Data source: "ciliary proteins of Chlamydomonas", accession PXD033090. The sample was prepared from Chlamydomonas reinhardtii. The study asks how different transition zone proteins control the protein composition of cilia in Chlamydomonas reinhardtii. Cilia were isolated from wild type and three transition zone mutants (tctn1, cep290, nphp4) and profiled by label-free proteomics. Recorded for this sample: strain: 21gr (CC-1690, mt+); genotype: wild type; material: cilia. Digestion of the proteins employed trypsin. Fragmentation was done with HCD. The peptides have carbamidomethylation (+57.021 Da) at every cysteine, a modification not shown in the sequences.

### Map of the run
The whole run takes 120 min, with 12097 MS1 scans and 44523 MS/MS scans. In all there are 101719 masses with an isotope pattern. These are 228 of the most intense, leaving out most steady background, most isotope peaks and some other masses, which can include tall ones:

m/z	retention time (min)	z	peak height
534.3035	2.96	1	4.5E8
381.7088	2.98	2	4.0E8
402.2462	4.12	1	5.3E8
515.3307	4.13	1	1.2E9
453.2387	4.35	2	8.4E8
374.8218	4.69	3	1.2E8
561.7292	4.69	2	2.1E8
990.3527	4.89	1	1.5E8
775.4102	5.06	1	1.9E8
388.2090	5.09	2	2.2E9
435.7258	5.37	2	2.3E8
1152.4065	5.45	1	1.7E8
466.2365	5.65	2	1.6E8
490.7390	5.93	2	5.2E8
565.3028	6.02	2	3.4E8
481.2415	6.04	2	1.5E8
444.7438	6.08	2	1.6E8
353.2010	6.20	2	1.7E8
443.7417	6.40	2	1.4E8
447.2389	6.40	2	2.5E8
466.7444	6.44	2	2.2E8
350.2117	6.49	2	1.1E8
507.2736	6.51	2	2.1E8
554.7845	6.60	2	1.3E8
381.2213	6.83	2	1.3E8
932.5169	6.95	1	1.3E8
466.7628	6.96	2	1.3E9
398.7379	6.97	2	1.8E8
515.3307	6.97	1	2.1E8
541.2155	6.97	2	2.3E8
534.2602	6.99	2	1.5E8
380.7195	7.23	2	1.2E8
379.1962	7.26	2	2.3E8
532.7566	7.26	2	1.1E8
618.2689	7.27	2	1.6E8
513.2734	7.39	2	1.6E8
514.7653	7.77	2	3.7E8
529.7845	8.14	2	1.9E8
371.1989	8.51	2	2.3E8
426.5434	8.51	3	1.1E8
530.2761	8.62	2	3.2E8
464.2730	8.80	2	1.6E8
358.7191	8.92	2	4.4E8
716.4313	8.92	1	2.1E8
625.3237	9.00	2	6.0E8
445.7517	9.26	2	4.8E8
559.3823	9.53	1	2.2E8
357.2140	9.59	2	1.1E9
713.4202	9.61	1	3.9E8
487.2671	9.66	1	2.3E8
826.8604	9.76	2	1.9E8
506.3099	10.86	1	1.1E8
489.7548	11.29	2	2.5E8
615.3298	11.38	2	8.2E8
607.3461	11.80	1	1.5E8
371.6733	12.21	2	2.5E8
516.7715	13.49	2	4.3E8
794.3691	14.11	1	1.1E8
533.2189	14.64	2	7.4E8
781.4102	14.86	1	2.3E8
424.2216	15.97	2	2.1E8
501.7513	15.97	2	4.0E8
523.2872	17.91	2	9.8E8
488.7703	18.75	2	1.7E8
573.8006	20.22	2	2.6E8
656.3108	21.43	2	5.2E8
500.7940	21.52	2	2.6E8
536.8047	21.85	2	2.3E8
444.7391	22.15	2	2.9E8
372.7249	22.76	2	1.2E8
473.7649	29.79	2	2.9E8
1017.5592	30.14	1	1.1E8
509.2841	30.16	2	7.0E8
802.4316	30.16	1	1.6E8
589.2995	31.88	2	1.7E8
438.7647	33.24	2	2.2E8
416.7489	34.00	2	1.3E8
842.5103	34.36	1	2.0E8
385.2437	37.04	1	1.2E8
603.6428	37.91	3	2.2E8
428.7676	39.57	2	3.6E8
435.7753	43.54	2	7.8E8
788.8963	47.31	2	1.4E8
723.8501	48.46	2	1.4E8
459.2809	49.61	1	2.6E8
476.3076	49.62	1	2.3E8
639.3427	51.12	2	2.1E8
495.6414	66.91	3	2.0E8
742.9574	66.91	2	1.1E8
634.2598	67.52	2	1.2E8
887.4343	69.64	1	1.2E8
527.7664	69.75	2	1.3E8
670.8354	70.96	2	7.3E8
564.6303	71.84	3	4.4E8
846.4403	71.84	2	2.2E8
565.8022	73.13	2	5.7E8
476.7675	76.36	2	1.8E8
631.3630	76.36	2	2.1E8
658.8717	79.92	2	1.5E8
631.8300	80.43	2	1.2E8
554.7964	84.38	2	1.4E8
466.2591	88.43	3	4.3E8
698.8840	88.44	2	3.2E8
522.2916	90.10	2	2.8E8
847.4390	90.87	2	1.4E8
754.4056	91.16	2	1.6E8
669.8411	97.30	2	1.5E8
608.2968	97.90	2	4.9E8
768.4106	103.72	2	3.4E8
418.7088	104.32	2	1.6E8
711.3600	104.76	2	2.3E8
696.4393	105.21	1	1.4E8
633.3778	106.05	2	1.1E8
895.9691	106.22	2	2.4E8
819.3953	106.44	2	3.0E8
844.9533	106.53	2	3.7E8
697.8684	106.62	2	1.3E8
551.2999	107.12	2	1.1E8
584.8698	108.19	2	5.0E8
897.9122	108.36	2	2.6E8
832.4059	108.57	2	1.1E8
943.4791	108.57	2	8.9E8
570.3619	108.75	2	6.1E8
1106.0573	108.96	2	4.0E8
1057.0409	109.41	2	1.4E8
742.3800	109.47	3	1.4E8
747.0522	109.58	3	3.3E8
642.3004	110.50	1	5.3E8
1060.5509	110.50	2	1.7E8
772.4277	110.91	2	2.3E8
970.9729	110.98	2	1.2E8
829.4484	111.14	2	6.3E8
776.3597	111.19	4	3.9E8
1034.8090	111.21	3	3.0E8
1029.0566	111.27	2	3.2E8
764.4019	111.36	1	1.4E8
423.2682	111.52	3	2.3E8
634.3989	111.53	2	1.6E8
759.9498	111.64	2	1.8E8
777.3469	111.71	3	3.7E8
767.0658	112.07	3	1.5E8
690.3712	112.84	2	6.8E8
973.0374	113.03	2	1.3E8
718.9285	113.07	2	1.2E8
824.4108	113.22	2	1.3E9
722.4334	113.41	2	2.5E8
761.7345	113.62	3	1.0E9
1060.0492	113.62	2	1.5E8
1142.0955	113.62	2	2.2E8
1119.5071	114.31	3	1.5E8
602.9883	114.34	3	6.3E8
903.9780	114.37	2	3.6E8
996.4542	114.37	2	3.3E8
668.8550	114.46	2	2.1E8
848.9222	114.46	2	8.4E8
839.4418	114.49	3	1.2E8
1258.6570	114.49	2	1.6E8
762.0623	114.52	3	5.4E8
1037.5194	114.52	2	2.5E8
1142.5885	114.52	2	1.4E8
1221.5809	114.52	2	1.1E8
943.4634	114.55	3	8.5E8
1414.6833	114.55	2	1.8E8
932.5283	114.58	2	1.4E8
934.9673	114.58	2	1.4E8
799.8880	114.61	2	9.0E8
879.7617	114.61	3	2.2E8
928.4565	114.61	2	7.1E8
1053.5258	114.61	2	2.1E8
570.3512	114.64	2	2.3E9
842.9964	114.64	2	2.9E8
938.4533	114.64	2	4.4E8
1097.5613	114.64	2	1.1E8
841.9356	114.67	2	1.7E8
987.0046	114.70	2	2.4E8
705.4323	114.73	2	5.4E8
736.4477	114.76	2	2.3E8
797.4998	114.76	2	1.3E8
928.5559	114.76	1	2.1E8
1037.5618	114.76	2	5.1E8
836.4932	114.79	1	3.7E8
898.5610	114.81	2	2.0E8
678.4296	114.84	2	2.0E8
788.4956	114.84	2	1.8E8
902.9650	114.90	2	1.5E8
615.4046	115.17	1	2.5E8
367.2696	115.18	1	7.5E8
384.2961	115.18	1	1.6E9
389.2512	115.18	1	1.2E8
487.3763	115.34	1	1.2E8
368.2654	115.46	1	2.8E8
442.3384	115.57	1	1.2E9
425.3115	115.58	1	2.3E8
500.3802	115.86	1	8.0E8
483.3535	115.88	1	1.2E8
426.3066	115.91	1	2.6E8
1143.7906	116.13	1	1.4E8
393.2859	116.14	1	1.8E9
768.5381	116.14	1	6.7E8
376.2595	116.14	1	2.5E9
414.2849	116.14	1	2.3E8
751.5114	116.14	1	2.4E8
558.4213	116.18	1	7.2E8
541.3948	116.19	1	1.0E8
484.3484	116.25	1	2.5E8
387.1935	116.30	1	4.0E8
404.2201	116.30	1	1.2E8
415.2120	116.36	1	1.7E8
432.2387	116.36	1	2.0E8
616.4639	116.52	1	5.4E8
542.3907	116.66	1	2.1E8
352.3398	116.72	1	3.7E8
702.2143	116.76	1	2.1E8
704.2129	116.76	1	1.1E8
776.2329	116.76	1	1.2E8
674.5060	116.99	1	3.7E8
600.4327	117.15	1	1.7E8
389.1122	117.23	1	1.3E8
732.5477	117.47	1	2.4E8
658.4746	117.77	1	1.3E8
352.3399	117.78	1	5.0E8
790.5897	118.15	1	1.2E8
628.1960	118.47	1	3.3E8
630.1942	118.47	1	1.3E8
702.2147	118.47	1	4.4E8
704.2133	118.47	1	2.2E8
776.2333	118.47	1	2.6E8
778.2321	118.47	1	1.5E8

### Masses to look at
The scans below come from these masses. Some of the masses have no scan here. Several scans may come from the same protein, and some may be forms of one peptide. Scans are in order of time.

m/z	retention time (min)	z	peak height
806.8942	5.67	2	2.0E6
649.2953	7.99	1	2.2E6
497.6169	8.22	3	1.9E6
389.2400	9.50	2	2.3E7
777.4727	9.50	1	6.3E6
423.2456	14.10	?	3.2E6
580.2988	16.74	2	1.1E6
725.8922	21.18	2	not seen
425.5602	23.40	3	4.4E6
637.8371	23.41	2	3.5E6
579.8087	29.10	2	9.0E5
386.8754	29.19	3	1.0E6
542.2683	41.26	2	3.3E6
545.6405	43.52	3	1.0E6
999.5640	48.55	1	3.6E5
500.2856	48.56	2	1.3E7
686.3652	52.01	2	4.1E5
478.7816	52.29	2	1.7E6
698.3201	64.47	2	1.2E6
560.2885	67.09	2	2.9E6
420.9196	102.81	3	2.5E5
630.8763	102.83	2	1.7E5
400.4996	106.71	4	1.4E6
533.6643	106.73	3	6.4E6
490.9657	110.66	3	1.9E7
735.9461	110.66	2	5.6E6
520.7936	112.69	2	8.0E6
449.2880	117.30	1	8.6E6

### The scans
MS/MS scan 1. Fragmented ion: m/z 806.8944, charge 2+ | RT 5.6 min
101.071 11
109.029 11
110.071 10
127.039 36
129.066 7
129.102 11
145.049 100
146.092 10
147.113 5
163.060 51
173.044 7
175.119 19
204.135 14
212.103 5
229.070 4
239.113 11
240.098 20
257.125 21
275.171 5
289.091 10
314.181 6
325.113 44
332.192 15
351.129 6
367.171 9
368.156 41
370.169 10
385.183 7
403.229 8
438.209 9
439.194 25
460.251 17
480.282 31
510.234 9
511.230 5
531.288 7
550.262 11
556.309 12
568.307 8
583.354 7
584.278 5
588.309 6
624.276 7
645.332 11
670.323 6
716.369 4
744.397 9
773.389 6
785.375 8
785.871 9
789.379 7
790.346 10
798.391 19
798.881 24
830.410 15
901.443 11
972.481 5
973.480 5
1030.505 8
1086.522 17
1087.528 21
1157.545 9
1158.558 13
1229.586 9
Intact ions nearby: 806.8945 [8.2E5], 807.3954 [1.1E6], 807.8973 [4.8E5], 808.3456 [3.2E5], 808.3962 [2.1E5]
Fragment assignments: a1 = 101.07; y1-H2O = 129.10; y1 = 147.11; y2 = 204.14; b2-H2O = 239.11; b2-NH3 = 240.10; b2 = 257.13; y3 = 275.17; y4-H2O = 314.18; y4 = 332.19; b3-H2O = 367.17; b3-NH3 = 368.16; b3 = 385.18; y5 = 403.23; b4-H2O = 438.21; b4-NH3 = 439.19; y6 = 460.25; b5-NH3 = 510.23; y7 = 531.29; b6 = 584.28; y8 = 588.31; b7-NH3 = 624.28; y9 = 645.33; y19-NH3 2+ = 670.32; y10 = 716.37; y11 = 773.39; y12 = 830.41; y13 = 901.44; y14 = 972.48; y14 isotope = 973.48; y16 = 1086.52; y16 isotope = 1087.53
Possible identities:
1. QQQAAGGAAGGAGGAGAGAGK | 0.99
From: Uncharacterized protein (CHLRE_13g567500v5, A0A2K3CZI3)

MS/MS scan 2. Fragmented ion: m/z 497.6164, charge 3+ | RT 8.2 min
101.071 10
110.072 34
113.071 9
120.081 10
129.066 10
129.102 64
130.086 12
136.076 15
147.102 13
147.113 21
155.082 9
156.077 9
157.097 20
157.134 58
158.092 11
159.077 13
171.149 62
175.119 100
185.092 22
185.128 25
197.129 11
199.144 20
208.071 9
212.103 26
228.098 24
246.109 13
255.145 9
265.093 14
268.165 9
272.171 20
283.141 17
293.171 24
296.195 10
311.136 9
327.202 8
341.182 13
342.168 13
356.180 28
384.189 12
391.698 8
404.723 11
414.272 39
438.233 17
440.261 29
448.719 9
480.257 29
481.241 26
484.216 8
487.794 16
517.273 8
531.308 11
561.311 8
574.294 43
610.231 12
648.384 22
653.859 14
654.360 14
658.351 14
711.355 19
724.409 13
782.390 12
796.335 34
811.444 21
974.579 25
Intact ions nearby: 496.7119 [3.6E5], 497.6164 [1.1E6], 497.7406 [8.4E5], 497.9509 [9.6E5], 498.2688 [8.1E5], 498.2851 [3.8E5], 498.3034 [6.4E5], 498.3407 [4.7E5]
Fragment assignments: imm. H = 110.07; y1-H2O = 129.10; y1-NH3 = 130.09; y1 = 147.11; a2 = 157.13; b2 = 185.13; int(ASS-H2O) = 228.10; int(ASS) = 246.11; int(PGL) = 268.17; int(PTK) = 327.20; b4-H2O = 341.18; y4 = 414.27; y9 2+ = 487.79; y10 2+ = 531.31; int(PTKPH) = 561.31; y6 = 648.38; y13 2+ = 653.86; y13 2+ isotope = 654.36; y9 = 974.58
Possible identities:
1. LASSASPTKPHPGLK | 0.90
From: Uncharacterized protein (CHLRE_13g567500v5, A0A2K3CZI3)

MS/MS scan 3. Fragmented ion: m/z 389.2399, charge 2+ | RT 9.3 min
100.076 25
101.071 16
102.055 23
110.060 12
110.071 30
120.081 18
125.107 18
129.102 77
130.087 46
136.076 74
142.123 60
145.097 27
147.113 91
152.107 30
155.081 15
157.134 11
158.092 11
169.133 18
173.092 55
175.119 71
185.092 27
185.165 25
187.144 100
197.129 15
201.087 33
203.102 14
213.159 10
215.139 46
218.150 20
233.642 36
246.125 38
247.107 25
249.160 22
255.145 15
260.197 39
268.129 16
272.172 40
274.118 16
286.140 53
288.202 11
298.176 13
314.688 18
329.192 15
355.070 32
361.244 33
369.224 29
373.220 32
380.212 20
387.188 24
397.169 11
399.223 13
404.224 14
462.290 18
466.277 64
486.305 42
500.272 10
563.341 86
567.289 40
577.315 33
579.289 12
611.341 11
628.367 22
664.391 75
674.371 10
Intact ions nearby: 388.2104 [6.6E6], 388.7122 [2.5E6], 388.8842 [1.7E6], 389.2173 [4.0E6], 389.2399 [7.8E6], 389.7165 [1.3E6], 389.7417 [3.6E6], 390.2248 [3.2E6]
Fragment assignments: y1-H2O = 129.10; y1-NH3 = 130.09; y1 = 147.11; a2 = 187.14; b2-H2O = 197.13; b2 = 215.14; y2 = 260.20; b3-H2O = 298.18; y3 = 361.24; b4-H2O = 399.22; y4 = 462.29; b5-H2O = 500.27; y5 = 563.34; y6 = 664.39
Possible identities:
1. LTTTTLK | 0.99
From: Dynein gamma chain, flagellar outer arm (ODA2, Q39575)

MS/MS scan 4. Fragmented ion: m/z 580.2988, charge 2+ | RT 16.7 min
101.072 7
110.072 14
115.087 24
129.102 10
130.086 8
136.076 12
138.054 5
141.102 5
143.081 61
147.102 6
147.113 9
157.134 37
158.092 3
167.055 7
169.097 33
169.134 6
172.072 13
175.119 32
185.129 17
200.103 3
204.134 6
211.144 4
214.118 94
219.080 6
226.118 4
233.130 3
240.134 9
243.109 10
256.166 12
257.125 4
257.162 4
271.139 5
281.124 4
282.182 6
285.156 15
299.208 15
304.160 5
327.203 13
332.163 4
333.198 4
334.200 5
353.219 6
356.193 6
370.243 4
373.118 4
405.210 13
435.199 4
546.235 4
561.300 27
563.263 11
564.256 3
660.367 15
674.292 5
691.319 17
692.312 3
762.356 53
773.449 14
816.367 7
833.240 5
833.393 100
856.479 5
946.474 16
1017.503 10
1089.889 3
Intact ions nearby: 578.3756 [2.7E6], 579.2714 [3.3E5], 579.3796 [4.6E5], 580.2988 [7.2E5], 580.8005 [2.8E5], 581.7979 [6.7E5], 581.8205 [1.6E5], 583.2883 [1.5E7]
Fragment assignments: imm. Q = 101.07; a2 = 115.09; b2 = 143.08; int(AI-CO) = 157.13; y1-NH3 = 158.09; y1 = 175.12; int(AI) = 185.13; int(AQ) = 200.10; b3 = 214.12; int(AAI) = 256.17; int(QQ) = 257.13; int(AAQ) = 271.14; a4 = 299.21; y2 = 304.16; b4 = 327.20; y3 = 435.20; y4-NH3 = 546.24; y4 = 563.26; y5-NH3 = 674.29; y5 = 691.32; y6 = 762.36; y7-NH3 = 816.37; y7 = 833.39; y8 = 946.47
Possible identities:
1. AAAIAAQQMER | 0.99
From: Uncharacterized protein (CHLRE_13g567500v5, A0A2K3CZI3)

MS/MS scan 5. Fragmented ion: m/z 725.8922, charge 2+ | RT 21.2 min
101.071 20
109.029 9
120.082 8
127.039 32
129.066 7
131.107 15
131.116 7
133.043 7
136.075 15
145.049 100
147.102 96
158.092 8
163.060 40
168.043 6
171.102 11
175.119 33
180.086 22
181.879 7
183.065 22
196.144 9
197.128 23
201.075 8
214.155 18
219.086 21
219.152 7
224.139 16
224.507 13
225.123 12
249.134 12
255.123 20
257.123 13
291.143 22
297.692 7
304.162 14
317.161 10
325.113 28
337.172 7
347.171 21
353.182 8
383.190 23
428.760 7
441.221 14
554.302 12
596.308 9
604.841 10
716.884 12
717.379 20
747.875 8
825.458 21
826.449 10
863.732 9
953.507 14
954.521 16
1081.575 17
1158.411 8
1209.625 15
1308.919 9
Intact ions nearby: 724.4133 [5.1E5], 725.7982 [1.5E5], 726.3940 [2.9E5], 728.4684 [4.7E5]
Fragment assignments: a1 = 101.07; y1-NH3 = 158.09; y1 = 175.12; a2 = 214.16; b2-H2O = 224.14; b2-NH3 = 225.12; y2 = 304.16; b3-NH3 = 353.18; y3 = 441.22; y4 = 554.30; y10-H2O 2+ = 596.31; p-H2O 2+ = 716.88; p-NH3 2+ = 717.38; y7 = 825.46; y8 = 953.51; y9 = 1081.58; y10 = 1209.63
Possible identities:
1. QLQQQSAILHER | 0.99
From: Uncharacterized protein (CHLRE_13g567500v5, A0A2K3CZI3)

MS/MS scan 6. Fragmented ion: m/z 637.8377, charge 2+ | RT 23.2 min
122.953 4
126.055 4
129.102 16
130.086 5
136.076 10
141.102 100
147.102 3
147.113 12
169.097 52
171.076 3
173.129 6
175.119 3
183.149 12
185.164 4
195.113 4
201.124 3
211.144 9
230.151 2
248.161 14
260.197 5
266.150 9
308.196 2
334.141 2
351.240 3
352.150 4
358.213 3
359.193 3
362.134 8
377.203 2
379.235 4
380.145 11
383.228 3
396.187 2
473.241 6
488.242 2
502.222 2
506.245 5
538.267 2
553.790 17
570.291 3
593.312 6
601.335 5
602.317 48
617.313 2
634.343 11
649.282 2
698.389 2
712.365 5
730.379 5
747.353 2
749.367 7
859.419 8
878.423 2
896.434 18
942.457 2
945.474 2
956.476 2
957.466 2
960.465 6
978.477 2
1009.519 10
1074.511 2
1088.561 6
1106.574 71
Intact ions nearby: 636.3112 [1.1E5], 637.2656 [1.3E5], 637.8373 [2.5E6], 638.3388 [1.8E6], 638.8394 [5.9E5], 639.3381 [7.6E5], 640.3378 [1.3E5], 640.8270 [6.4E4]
Fragment assignments: y1-H2O = 129.10; y1-NH3 = 130.09; a2 = 141.10; y1 = 147.11; b2 = 169.10; int(PL-CO) = 183.15; int(PP) = 195.11; int(PL) = 211.14; y2-H2O = 230.15; y2 = 248.16; b3 = 266.15; int(PPL) = 308.20; a4 = 351.24; int(PLF) = 358.21; y3-H2O = 359.19; y3 = 377.20; b4 = 379.24; int(PLFD) = 473.24; y4 = 506.25; y9 2+ = 553.79; int(PPLFD) = 570.29; y10-H2O 2+ = 593.31; int(PLFDK) = 601.34; y10 2+ = 602.32; y5-NH3 = 617.31; y5 = 634.34; int(PPLFDK) = 698.39; int(PLFDKE) = 730.38; y6 = 749.37; y7-H2O = 878.42; y7 = 896.43; y8 = 1009.52; y9-H2O = 1088.56; y9 = 1106.57
Possible identities:
1. APPLFDKEETK | 0.99
From: Dynein gamma chain, flagellar outer arm (ODA2, Q39575)

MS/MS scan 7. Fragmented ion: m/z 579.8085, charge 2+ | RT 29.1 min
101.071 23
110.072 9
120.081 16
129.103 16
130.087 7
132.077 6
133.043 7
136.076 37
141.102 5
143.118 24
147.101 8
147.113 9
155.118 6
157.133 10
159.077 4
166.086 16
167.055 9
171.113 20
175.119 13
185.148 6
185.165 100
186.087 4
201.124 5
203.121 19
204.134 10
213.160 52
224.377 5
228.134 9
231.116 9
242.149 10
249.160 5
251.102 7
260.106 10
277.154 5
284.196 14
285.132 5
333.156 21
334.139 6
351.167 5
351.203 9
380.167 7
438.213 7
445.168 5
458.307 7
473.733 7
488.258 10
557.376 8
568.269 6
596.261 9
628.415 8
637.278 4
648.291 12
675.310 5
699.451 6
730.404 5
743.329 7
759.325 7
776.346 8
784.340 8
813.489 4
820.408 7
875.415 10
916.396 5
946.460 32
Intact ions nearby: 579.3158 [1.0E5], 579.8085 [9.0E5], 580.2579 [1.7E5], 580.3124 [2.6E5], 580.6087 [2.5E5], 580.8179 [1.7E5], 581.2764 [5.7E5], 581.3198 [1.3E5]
Fragment assignments: imm. Q = 101.07; imm. H = 110.07; imm. F = 120.08; y1-H2O = 129.10; y1-NH3 = 130.09; imm. C(cam) = 133.04; int(VA-CO) = 143.12; y1 = 147.11; int(VA) = 171.11; a2 = 185.17; y2 = 204.13; b2 = 213.16; int(VQ) = 228.13; b3 = 284.20; int(HF) = 285.13; y3 = 351.20; y6-NH3 2+ = 380.17; y7 2+ = 438.21; int(CHF) = 445.17; y8 2+ = 473.73; y4 = 488.26; y5 = 648.29; y6-NH3 = 759.33; y6 = 776.35; y7 = 875.42; y8 = 946.46
Possible identities:
1. LVAVQCHFGK | 0.99
From: Uncharacterized protein (CHLRE_03g206750v5, A0A2K3DYY4)

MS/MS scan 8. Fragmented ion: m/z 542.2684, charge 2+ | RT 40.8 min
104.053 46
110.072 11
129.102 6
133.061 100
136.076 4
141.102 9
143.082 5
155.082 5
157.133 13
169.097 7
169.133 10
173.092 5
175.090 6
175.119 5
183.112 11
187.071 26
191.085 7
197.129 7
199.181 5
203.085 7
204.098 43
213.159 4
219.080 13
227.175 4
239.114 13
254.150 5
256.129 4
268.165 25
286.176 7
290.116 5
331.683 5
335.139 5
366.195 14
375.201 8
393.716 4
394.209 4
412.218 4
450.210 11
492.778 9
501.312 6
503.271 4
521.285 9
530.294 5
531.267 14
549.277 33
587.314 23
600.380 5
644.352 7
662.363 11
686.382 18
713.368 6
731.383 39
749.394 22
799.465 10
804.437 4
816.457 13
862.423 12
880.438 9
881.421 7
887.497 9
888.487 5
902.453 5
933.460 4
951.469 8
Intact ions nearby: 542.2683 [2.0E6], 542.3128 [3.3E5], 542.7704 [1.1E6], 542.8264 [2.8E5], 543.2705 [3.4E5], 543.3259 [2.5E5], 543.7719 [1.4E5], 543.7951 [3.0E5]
Fragment assignments: imm. M = 104.05; imm. H = 110.07; y1 = 133.06; int(GP) = 155.08; int(MA-CO) = 175.09; y2-NH3 = 187.07; int(SM-CO) = 191.09; int(MA) = 203.09; y2 = 204.10; int(VL) = 213.16; int(SM) = 219.08; b2 = 239.11; int(PGV) = 254.15; int(TGP) = 256.13; int(SMA) = 290.12; b7 2+ = 331.68; y3 = 335.14; b8-H2O 2+ = 366.20; b8 2+ = 375.20; b5 = 450.21; a6 = 521.29; b6-H2O = 531.27; b6 = 549.28; b7-H2O = 644.35; b7 = 662.36; b8-H2O = 731.38; b8 = 749.39; b9-H2O = 862.42; b9 = 880.44; b10-H2O = 933.46; b10 = 951.47
Possible identities:
1. HTGPGVLSMAN | 0.99
From: Peptidyl-prolyl cis-trans isomerase (CHLRE_01g002300v5, A8JD64)

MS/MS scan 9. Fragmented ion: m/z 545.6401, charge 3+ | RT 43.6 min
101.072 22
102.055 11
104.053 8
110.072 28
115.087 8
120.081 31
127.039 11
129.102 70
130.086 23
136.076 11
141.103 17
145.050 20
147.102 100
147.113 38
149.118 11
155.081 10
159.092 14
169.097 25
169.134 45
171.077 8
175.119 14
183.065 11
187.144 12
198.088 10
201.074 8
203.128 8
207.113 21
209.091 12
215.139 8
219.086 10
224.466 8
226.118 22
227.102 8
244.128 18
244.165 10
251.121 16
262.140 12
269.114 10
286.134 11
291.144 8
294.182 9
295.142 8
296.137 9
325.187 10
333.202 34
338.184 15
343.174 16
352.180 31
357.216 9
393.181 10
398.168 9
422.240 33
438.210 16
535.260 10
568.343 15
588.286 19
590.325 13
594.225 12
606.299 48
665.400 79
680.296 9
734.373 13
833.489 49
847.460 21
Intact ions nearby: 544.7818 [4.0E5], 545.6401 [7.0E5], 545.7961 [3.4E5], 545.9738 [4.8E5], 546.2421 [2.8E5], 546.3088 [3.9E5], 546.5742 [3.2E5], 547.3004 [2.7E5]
Fragment assignments: imm. Q = 101.07; imm. H = 110.07; y1-H2O = 129.10; y1-NH3 = 130.09; a2 = 141.10; y1 = 147.11; b2 = 169.10; y2 = 244.17; int(PVP) = 294.18; b6-NH3 2+ = 295.14; int(QPV) = 325.19; y6 2+ = 333.20; b7-H2O 2+ = 343.17; b7 2+ = 352.18; int(QPVP) = 422.24; int(HATQ) = 438.21; int(PHATQ) = 535.26; y5 = 568.34; b6-H2O = 588.29; b6 = 606.30; y6 = 665.40; y8 = 833.49
Possible identities:
1. APHATQPVPAPPVQPK | 0.99
From: Uncharacterized protein (CHLRE_13g567500v5, A0A2K3CZI3)

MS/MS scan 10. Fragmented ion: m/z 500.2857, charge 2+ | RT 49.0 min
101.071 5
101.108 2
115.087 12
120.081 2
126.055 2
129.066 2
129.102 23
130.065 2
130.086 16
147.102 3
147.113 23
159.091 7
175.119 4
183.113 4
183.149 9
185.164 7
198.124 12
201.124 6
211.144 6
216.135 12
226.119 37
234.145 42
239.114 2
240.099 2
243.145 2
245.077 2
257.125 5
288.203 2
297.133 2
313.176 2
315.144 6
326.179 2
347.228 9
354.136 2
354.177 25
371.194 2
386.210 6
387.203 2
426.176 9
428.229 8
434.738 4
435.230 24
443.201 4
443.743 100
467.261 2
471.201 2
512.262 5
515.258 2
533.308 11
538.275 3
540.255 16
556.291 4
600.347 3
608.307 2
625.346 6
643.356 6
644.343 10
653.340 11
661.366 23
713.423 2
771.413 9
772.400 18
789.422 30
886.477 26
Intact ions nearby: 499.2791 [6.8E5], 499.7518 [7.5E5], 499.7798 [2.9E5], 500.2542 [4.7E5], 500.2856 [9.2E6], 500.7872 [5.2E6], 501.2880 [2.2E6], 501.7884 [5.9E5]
Fragment assignments: imm. Q = 101.07; imm. K = 101.11; y1-H2O = 129.10; y1-NH3 = 130.09; y1 = 147.11; imm. W = 159.09; int(LS-H2O) = 183.11; a2 = 183.15; int(PQ-CO) = 198.12; int(LS) = 201.12; b2 = 211.14; y2-H2O = 216.14; int(PQ) = 226.12; y2 = 234.15; int(QQ) = 257.13; int(QW) = 315.14; y3 = 347.23; int(PQQ) = 354.18; y6-H2O 2+ = 386.21; int(WLS) = 387.20; int(QWL) = 428.23; y7-H2O 2+ = 434.74; y7-NH3 2+ = 435.23; int(QQW) = 443.20; y7 2+ = 443.74; b4 = 467.26; int(QWLS) = 515.26; y4 = 533.31; int(PQQW) = 540.26; int(QQWL) = 556.29; a5 = 625.35; y5-H2O = 643.36; y5-NH3 = 644.34; b5 = 653.34; y5 = 661.37; y6-H2O = 771.41; y6-NH3 = 772.40; y6 = 789.42; y7 = 886.48
Possible identities:
1. IPQQWLSK | 0.99
From: Dynein gamma chain, flagellar outer arm (ODA2, Q39575)

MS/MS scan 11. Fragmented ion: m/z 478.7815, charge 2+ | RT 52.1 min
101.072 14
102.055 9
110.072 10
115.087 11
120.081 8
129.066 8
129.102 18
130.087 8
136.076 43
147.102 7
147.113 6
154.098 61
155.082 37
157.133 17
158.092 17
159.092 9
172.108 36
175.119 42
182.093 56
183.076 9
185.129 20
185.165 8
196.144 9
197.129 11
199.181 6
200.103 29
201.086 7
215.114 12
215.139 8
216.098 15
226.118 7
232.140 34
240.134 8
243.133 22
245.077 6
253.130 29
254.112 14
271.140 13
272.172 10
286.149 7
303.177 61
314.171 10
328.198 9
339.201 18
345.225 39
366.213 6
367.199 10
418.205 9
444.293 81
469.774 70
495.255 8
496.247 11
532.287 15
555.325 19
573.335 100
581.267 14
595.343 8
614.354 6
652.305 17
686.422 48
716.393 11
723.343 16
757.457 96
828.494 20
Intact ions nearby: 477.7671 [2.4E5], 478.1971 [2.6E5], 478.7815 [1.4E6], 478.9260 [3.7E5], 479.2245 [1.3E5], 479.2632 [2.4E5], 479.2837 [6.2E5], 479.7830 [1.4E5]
Fragment assignments: a1 = 101.07; imm. E = 102.06; int(AL-CO) = 157.13; y1-NH3 = 158.09; a2 = 172.11; y1 = 175.12; b2-H2O = 182.09; b2-NH3 = 183.08; int(AL) = 185.13; b2 = 200.10; y2-NH3 = 215.11; int(LE-CO) = 215.14; y2 = 232.14; int(LE) = 243.13; b3-H2O = 253.13; b3-NH3 = 254.11; b3 = 271.14; int(ALE) = 314.17; y3-NH3 = 328.20; y3 = 345.23; b4-H2O = 366.21; b4-NH3 = 367.20; y4 = 444.29; p-H2O 2+ = 469.77; b5-H2O = 495.26; y5-H2O = 555.33; y5 = 573.34; y6 = 686.42; y7 = 757.46; y8 = 828.49
Possible identities:
1. QAALEVLGR | 0.90
Probable second peptide in the scan: EKELLVAAYDQR (3+), giving y2 = 303.18; y3 = 418.21; y4 = 581.27; y5 = 652.31; y6 = 723.34

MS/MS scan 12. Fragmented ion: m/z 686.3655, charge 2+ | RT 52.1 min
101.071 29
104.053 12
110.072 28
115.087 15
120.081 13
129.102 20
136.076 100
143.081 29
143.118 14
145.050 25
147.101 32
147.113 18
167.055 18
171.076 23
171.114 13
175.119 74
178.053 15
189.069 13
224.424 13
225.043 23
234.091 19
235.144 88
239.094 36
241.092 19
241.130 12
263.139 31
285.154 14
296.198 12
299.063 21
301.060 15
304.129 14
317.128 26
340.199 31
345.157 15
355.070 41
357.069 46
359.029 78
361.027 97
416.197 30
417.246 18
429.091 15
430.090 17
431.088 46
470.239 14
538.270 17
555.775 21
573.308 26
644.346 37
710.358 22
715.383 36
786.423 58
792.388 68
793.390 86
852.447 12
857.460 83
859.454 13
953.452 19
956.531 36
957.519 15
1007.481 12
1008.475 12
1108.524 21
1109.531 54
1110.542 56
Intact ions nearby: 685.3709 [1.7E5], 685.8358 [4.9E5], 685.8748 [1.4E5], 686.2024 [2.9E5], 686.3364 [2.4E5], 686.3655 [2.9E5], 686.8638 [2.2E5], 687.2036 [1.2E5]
Fragment assignments: imm. M = 104.05; a2 = 143.12; b2 = 171.11; y1 = 175.12; b4 = 285.15; int(AGGM) = 317.13; int(GGMV) = 345.16; b5 = 416.20; y7 = 573.31; y8 = 644.35; b9-H2O = 710.36; y9 = 715.38; y10 = 786.42; y11 = 857.46; y12 = 956.53
Possible identities:
1. VAGGMVAAAAGGAAAAR | 0.99
From: Uncharacterized protein (CHLRE_13g567500v5, A0A2K3CZI3)
Probable second peptide in the scan: YVTSQPYDLER (2+), giving b2 = 263.14; y3 = 417.25; y6 = 792.39; y8 = 1007.48; y9 = 1108.52

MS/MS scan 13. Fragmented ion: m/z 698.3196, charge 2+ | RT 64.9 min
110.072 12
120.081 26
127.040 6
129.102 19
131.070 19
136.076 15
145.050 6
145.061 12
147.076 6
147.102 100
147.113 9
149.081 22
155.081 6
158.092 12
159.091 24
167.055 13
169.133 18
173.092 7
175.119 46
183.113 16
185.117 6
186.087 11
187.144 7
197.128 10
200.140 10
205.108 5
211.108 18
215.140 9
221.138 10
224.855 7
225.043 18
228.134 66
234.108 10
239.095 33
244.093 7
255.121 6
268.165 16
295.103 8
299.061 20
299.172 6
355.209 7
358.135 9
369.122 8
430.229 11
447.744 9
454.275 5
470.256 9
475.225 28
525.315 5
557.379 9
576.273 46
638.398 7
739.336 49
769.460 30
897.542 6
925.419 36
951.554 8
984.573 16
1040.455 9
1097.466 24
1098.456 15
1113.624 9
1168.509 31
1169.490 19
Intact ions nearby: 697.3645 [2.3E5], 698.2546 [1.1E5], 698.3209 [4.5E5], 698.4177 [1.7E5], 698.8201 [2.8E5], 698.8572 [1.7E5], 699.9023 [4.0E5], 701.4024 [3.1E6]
Fragment assignments: imm. Y = 136.08; y1-NH3 = 158.09; imm. W = 159.09; y1 = 175.12; int(GGA) = 186.09; a2 = 200.14; b2-NH3 = 211.11; b2 = 228.13; int(AGD) = 244.09; b3 = 299.17; int(NAGD) = 358.14; y5 = 475.23; y6 = 576.27; y7 = 739.34; y8 = 925.42; y9 = 1040.46; y10 = 1097.47; y11 = 1168.51
Possible identities:
1. LNAGDWYTGGADR | 0.99
From: GH16 domain-containing protein (CHLRE_02g115950v5, A0A2K3E3A1)
Probable second peptide in the scan: GDSGEAELLAVAHK (2+), giving y1 = 147.11; y3 = 355.21; y4 = 454.28; y5 = 525.32; y6 = 638.40

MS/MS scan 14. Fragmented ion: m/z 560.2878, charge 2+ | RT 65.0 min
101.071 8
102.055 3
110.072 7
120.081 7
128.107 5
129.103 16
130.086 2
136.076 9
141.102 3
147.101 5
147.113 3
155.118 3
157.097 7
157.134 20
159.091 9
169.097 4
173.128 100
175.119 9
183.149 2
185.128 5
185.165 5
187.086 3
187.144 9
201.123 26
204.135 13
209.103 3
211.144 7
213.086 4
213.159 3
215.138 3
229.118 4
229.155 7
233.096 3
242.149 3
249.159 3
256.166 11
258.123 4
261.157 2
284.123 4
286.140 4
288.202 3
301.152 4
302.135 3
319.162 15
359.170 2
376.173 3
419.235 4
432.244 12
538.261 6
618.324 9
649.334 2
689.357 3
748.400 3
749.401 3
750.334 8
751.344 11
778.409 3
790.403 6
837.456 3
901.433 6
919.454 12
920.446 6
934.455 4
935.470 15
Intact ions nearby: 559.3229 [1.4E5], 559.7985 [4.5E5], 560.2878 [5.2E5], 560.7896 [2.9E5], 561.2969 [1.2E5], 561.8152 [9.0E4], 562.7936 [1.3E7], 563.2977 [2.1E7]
Fragment assignments: imm. E = 102.06; y1-H2O = 129.10; y1-NH3 = 130.09; y1 = 147.11; imm. W = 159.09; a2 = 173.13; b2 = 201.12; y2 = 204.14; int(VE) = 229.12; int(AW) = 258.12; int(LDG) = 286.14; y3-H2O = 301.15; y3-NH3 = 302.14; y3 = 319.16; int(TAW) = 359.17; y4 = 432.24; y5 = 618.32; y6 = 689.36; y7 = 790.40; y8-H2O = 901.43; y8 = 919.45
Possible identities:
1. TVETAWLDGK | 0.99
From: Peptidyl-prolyl cis-trans isomerase (CHLRE_01g002300v5, A8JD64)

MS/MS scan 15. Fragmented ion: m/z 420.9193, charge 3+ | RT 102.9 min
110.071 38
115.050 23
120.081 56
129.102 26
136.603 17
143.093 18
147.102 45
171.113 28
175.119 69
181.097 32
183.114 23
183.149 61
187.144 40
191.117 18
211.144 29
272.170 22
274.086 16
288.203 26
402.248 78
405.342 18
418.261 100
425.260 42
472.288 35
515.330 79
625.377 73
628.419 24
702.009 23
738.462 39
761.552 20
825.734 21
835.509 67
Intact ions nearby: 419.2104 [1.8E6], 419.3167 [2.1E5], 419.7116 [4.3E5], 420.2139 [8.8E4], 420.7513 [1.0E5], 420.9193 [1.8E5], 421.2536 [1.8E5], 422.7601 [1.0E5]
Fragment assignments: imm. H = 110.07; b2 = 115.05; y1 = 175.12; y2 = 288.20; y7 2+ = 418.26; y3 = 425.26; y5 = 625.38; y6 = 738.46; y7 = 835.51
Possible identities:
1. GGPTLPLTVHLR | 0.99
From: Dynein gamma chain, flagellar outer arm (ODA2, Q39575)

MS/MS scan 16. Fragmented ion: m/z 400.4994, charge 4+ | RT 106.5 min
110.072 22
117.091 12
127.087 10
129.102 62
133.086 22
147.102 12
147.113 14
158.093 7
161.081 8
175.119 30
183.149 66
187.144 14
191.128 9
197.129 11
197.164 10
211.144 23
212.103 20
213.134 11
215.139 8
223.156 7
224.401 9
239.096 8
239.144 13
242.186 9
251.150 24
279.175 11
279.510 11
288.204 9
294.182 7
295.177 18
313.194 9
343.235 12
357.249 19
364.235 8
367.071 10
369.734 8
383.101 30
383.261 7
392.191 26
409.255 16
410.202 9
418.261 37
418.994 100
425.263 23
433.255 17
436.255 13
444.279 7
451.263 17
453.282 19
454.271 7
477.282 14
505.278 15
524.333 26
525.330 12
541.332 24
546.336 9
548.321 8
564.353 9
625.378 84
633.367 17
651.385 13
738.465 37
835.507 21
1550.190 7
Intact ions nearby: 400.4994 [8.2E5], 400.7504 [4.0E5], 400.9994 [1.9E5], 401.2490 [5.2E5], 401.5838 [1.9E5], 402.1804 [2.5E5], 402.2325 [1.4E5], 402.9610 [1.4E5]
Against scan 15, the neutral mass is about 338.23 Da heavier. The peaks in common include scan 15's y1, y2, y3, y5, y6, y7 and y7 2+. Moved by the same mass: that scan's b2 to 453.28 (b5 here).
Fragment assignments: imm. H = 110.07; y1-NH3 = 158.09; y1 = 175.12; int(PGG) = 212.10; y3 2+ = 213.13; b2 = 242.19; y7 3+ = 279.18; y7 3+ isotope = 279.51; y2 = 288.20; y5 2+ = 313.19; y6 2+ = 369.73; y7-H2O 2+ = 409.26; int(PGGPT) = 410.20; y7 2+ = 418.26; y3 = 425.26; b5-NH3 = 436.26; int(LTVH) = 451.26; b5 = 453.28; y4 = 524.33; y9 2+ = 525.33; int(PLTVH) = 548.32; y5 = 625.38; b7-H2O = 633.37; b7 = 651.39; y6 = 738.47; y7 = 835.51
Possible identities:
1. KLPGGPTLPLTVHLR | 0.99
From: Dynein gamma chain, flagellar outer arm (ODA2, Q39575)

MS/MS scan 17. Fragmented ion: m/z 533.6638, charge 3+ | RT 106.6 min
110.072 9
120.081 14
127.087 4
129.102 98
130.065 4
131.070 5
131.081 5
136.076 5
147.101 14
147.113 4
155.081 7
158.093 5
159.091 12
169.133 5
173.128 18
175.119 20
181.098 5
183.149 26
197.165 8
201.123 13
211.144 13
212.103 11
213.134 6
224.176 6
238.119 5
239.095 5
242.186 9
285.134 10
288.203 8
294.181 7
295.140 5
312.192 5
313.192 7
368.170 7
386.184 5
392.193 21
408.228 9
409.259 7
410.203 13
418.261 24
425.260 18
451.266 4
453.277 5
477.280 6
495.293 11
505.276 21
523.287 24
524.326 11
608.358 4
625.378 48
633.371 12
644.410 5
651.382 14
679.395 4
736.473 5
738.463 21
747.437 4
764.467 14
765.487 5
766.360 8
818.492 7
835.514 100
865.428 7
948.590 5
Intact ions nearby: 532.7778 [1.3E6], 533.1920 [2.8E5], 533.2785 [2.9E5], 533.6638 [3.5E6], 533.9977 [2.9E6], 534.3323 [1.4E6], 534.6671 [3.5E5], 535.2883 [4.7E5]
Same neutral mass as scan 16, in a different charge state and at about the same time. Shared peaks include that scan's y3, y3 2+, y4, y5, y5 2+, y6, y7 and y7 2+.
Fragment assignments: imm. H = 110.07; int(PG-CO) = 127.09; int(PG) = 155.08; y1-NH3 = 158.09; int(TV-CO) = 173.13; y1 = 175.12; int(LP-CO) = 183.15; int(TV) = 201.12; int(LP) = 211.14; int(PGG) = 212.10; y3 2+ = 213.13; b2-H2O = 224.18; b2 = 242.19; y2 = 288.20; int(PTL-H2O) = 294.18; int(PTL) = 312.19; y5 2+ = 313.19; y7-H2O 2+ = 409.26; int(PGGPT) = 410.20; y7 2+ = 418.26; y3 = 425.26; int(LTVH) = 451.27; b5 = 453.28; int(PGGPTL) = 523.29; y4 = 524.33; y5 = 625.38; b7-H2O = 633.37; b7 = 651.38; y13 2+ = 679.40; a8 = 736.47; y6 = 738.46; b8-NH3 = 747.44; b8 = 764.47; y7-NH3 = 818.49; y7 = 835.51; y8 = 948.59
Possible identities:
1. KLPGGPTLPLTVHLR | 0.99
From: Dynein gamma chain, flagellar outer arm (ODA2, Q39575)

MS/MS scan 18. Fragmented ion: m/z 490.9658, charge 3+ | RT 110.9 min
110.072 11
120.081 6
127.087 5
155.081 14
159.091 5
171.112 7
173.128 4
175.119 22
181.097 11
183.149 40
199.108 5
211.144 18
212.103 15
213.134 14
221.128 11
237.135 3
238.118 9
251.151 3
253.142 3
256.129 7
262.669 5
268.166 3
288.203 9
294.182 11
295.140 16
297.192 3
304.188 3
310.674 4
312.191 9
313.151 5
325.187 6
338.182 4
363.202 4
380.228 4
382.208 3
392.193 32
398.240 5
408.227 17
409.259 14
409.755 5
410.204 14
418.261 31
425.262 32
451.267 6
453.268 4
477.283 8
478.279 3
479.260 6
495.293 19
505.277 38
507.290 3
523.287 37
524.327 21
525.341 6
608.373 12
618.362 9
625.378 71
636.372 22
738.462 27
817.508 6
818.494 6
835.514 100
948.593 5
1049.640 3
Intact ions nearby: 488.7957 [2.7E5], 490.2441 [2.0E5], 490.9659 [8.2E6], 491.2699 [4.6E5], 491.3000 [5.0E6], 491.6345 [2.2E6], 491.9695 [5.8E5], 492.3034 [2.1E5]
Relative to scan 16, the neutral mass is about 128.09 Da lighter. Recurring here: that scan's y2, y3, y3 2+, y4, y5, y6, y7 and y7 2+. Moved by the same mass: that scan's b5 to 325.19 (b4 here), b7 to 523.29 (b6 here).
Fragment assignments: imm. H = 110.07; int(PG-CO) = 127.09; int(PG) = 155.08; int(PT-CO) = 171.11; y1 = 175.12; int(PT-H2O) = 181.10; a2 = 183.15; int(PT) = 199.11; b2 = 211.14; int(PGG) = 212.10; y3 2+ = 213.13; int(VH) = 237.14; int(GPT-H2O) = 238.12; int(HL) = 251.15; int(GPT) = 256.13; y4 2+ = 262.67; b3 = 268.17; y2 = 288.20; int(PTL-H2O) = 294.18; a4 = 297.19; y5-H2O 2+ = 304.19; int(PTL) = 312.19; int(GGPT) = 313.15; b4 = 325.19; int(TVH) = 338.18; y7-H2O 2+ = 409.26; int(PGGPT) = 410.20; y7 2+ = 418.26; y3 = 425.26; int(LTVH) = 451.27; y13 3+ = 453.27; a6 = 495.29; b6-H2O = 505.28; b6 = 523.29; y4 = 524.33; a7 = 608.37; b7-H2O = 618.36; y5 = 625.38; b7 = 636.37; y6 = 738.46; y7-H2O = 817.51; y7-NH3 = 818.49; y7 = 835.51; y8 = 948.59; y9 = 1049.64
Possible identities:
1. LPGGPTLPLTVHLR | 0.98
From: Dynein gamma chain, flagellar outer arm (ODA2, Q39575)

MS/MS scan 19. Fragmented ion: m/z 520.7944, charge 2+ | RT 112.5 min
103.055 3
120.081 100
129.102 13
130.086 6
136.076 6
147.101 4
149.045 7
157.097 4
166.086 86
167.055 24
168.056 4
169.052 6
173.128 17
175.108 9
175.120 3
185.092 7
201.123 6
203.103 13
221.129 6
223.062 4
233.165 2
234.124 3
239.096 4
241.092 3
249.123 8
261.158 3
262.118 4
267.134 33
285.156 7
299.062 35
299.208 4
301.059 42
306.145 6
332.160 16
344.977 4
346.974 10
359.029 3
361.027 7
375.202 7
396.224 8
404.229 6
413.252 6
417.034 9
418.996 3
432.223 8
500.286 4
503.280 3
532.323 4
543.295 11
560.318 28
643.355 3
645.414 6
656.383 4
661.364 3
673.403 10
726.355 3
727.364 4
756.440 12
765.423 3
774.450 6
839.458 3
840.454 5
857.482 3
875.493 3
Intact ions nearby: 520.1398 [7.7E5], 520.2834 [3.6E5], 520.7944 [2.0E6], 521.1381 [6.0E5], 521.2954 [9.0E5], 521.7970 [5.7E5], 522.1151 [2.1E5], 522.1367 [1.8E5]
Fragment assignments: imm. F = 120.08; y1 = 166.09; int(TT-CO) = 175.11; int(TT-H2O) = 185.09; int(TT) = 203.10; int(FI-CO) = 233.17; int(NF-CO) = 234.12; y2-H2O = 249.12; int(FI) = 261.16; int(NF) = 262.12; y2 = 267.13; int(GLN) = 285.16; b3 = 299.21; int(LNF) = 375.20; b4-NH3 = 396.22; b4 = 413.25; int(GLNF) = 432.22; a5 = 532.32; b5-NH3 = 543.30; b5 = 560.32; b6 = 673.40; b7-H2O = 756.44; b7 = 774.45; b8-H2O = 857.48; b8 = 875.49
Possible identities:
1. KGLNFITTF | 0.99
From: Dynein gamma chain, flagellar outer arm (ODA2, Q39575)

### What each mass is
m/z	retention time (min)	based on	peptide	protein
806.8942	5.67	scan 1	QQQAAGGAAGGAGGAGAGAGK	Uncharacterized protein (A0A2K3CZI3)
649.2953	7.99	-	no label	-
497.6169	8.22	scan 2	LASSASPTKPHPGLK	Uncharacterized protein (A0A2K3CZI3)
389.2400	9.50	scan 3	LTTTTLK	ODA2
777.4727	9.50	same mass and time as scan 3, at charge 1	LTTTTLK	ODA2
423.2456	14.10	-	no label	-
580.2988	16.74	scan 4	AAAIAAQQMER	Uncharacterized protein (A0A2K3CZI3)
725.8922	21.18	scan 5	QLQQQSAILHER	Uncharacterized protein (A0A2K3CZI3)
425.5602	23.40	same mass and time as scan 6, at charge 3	APPLFDKEETK	ODA2
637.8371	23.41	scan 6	APPLFDKEETK	ODA2
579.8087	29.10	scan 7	LVAVQCHFGK	Uncharacterized protein (A0A2K3DYY4)
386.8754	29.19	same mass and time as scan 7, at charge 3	LVAVQCHFGK	Uncharacterized protein (A0A2K3DYY4)
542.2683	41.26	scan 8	HTGPGVLSMAN	Peptidyl-prolyl cis-trans isomerase (A8JD64)
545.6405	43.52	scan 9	APHATQPVPAPPVQPK	Uncharacterized protein (A0A2K3CZI3)
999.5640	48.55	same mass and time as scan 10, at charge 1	IPQQWLSK	ODA2
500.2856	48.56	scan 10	IPQQWLSK	ODA2
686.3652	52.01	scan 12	VAGGMVAAAAGGAAAAR	Uncharacterized protein (A0A2K3CZI3)
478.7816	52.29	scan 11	QAALEVLGR	-
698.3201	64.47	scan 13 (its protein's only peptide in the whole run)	LNAGDWYTGGADR	GH16 domain-containing protein (A0A2K3E3A1) (rests on one peptide)
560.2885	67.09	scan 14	TVETAWLDGK	Peptidyl-prolyl cis-trans isomerase (A8JD64)
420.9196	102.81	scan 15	GGPTLPLTVHLR	ODA2
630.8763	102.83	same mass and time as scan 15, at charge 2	GGPTLPLTVHLR	ODA2
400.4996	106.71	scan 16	KLPGGPTLPLTVHLR	ODA2
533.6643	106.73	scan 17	KLPGGPTLPLTVHLR	ODA2
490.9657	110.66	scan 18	LPGGPTLPLTVHLR	ODA2
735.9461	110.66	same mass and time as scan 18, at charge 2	LPGGPTLPLTVHLR	ODA2
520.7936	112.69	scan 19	KGLNFITTF	ODA2
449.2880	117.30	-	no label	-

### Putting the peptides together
- Scans 1, 2, 4, 5, 9 and 12: 6 peptides of Uncharacterized protein (CHLRE_13g567500v5, A0A2K3CZI3). These scans cover residues 465-479, 487-502, 990-1006, 1057-1068, 1909-1919 and 1934-1954 of its 1975 residues.
- Scans 3, 6, 10, 15, 16, 17, 18 and 19: 7 peptides of Dynein gamma chain, flagellar outer arm (ODA2, Q39575). These scans cover residues 4222-4232, 4237-4251, 4263-4269, 4297-4304 and 4454-4462 of its 4485 residues.
- Scans 8 and 14: 2 peptides of Peptidyl-prolyl cis-trans isomerase (CHLRE_01g002300v5, A8JD64). These scans cover residues 99-109 and 123-132 of its 172 residues.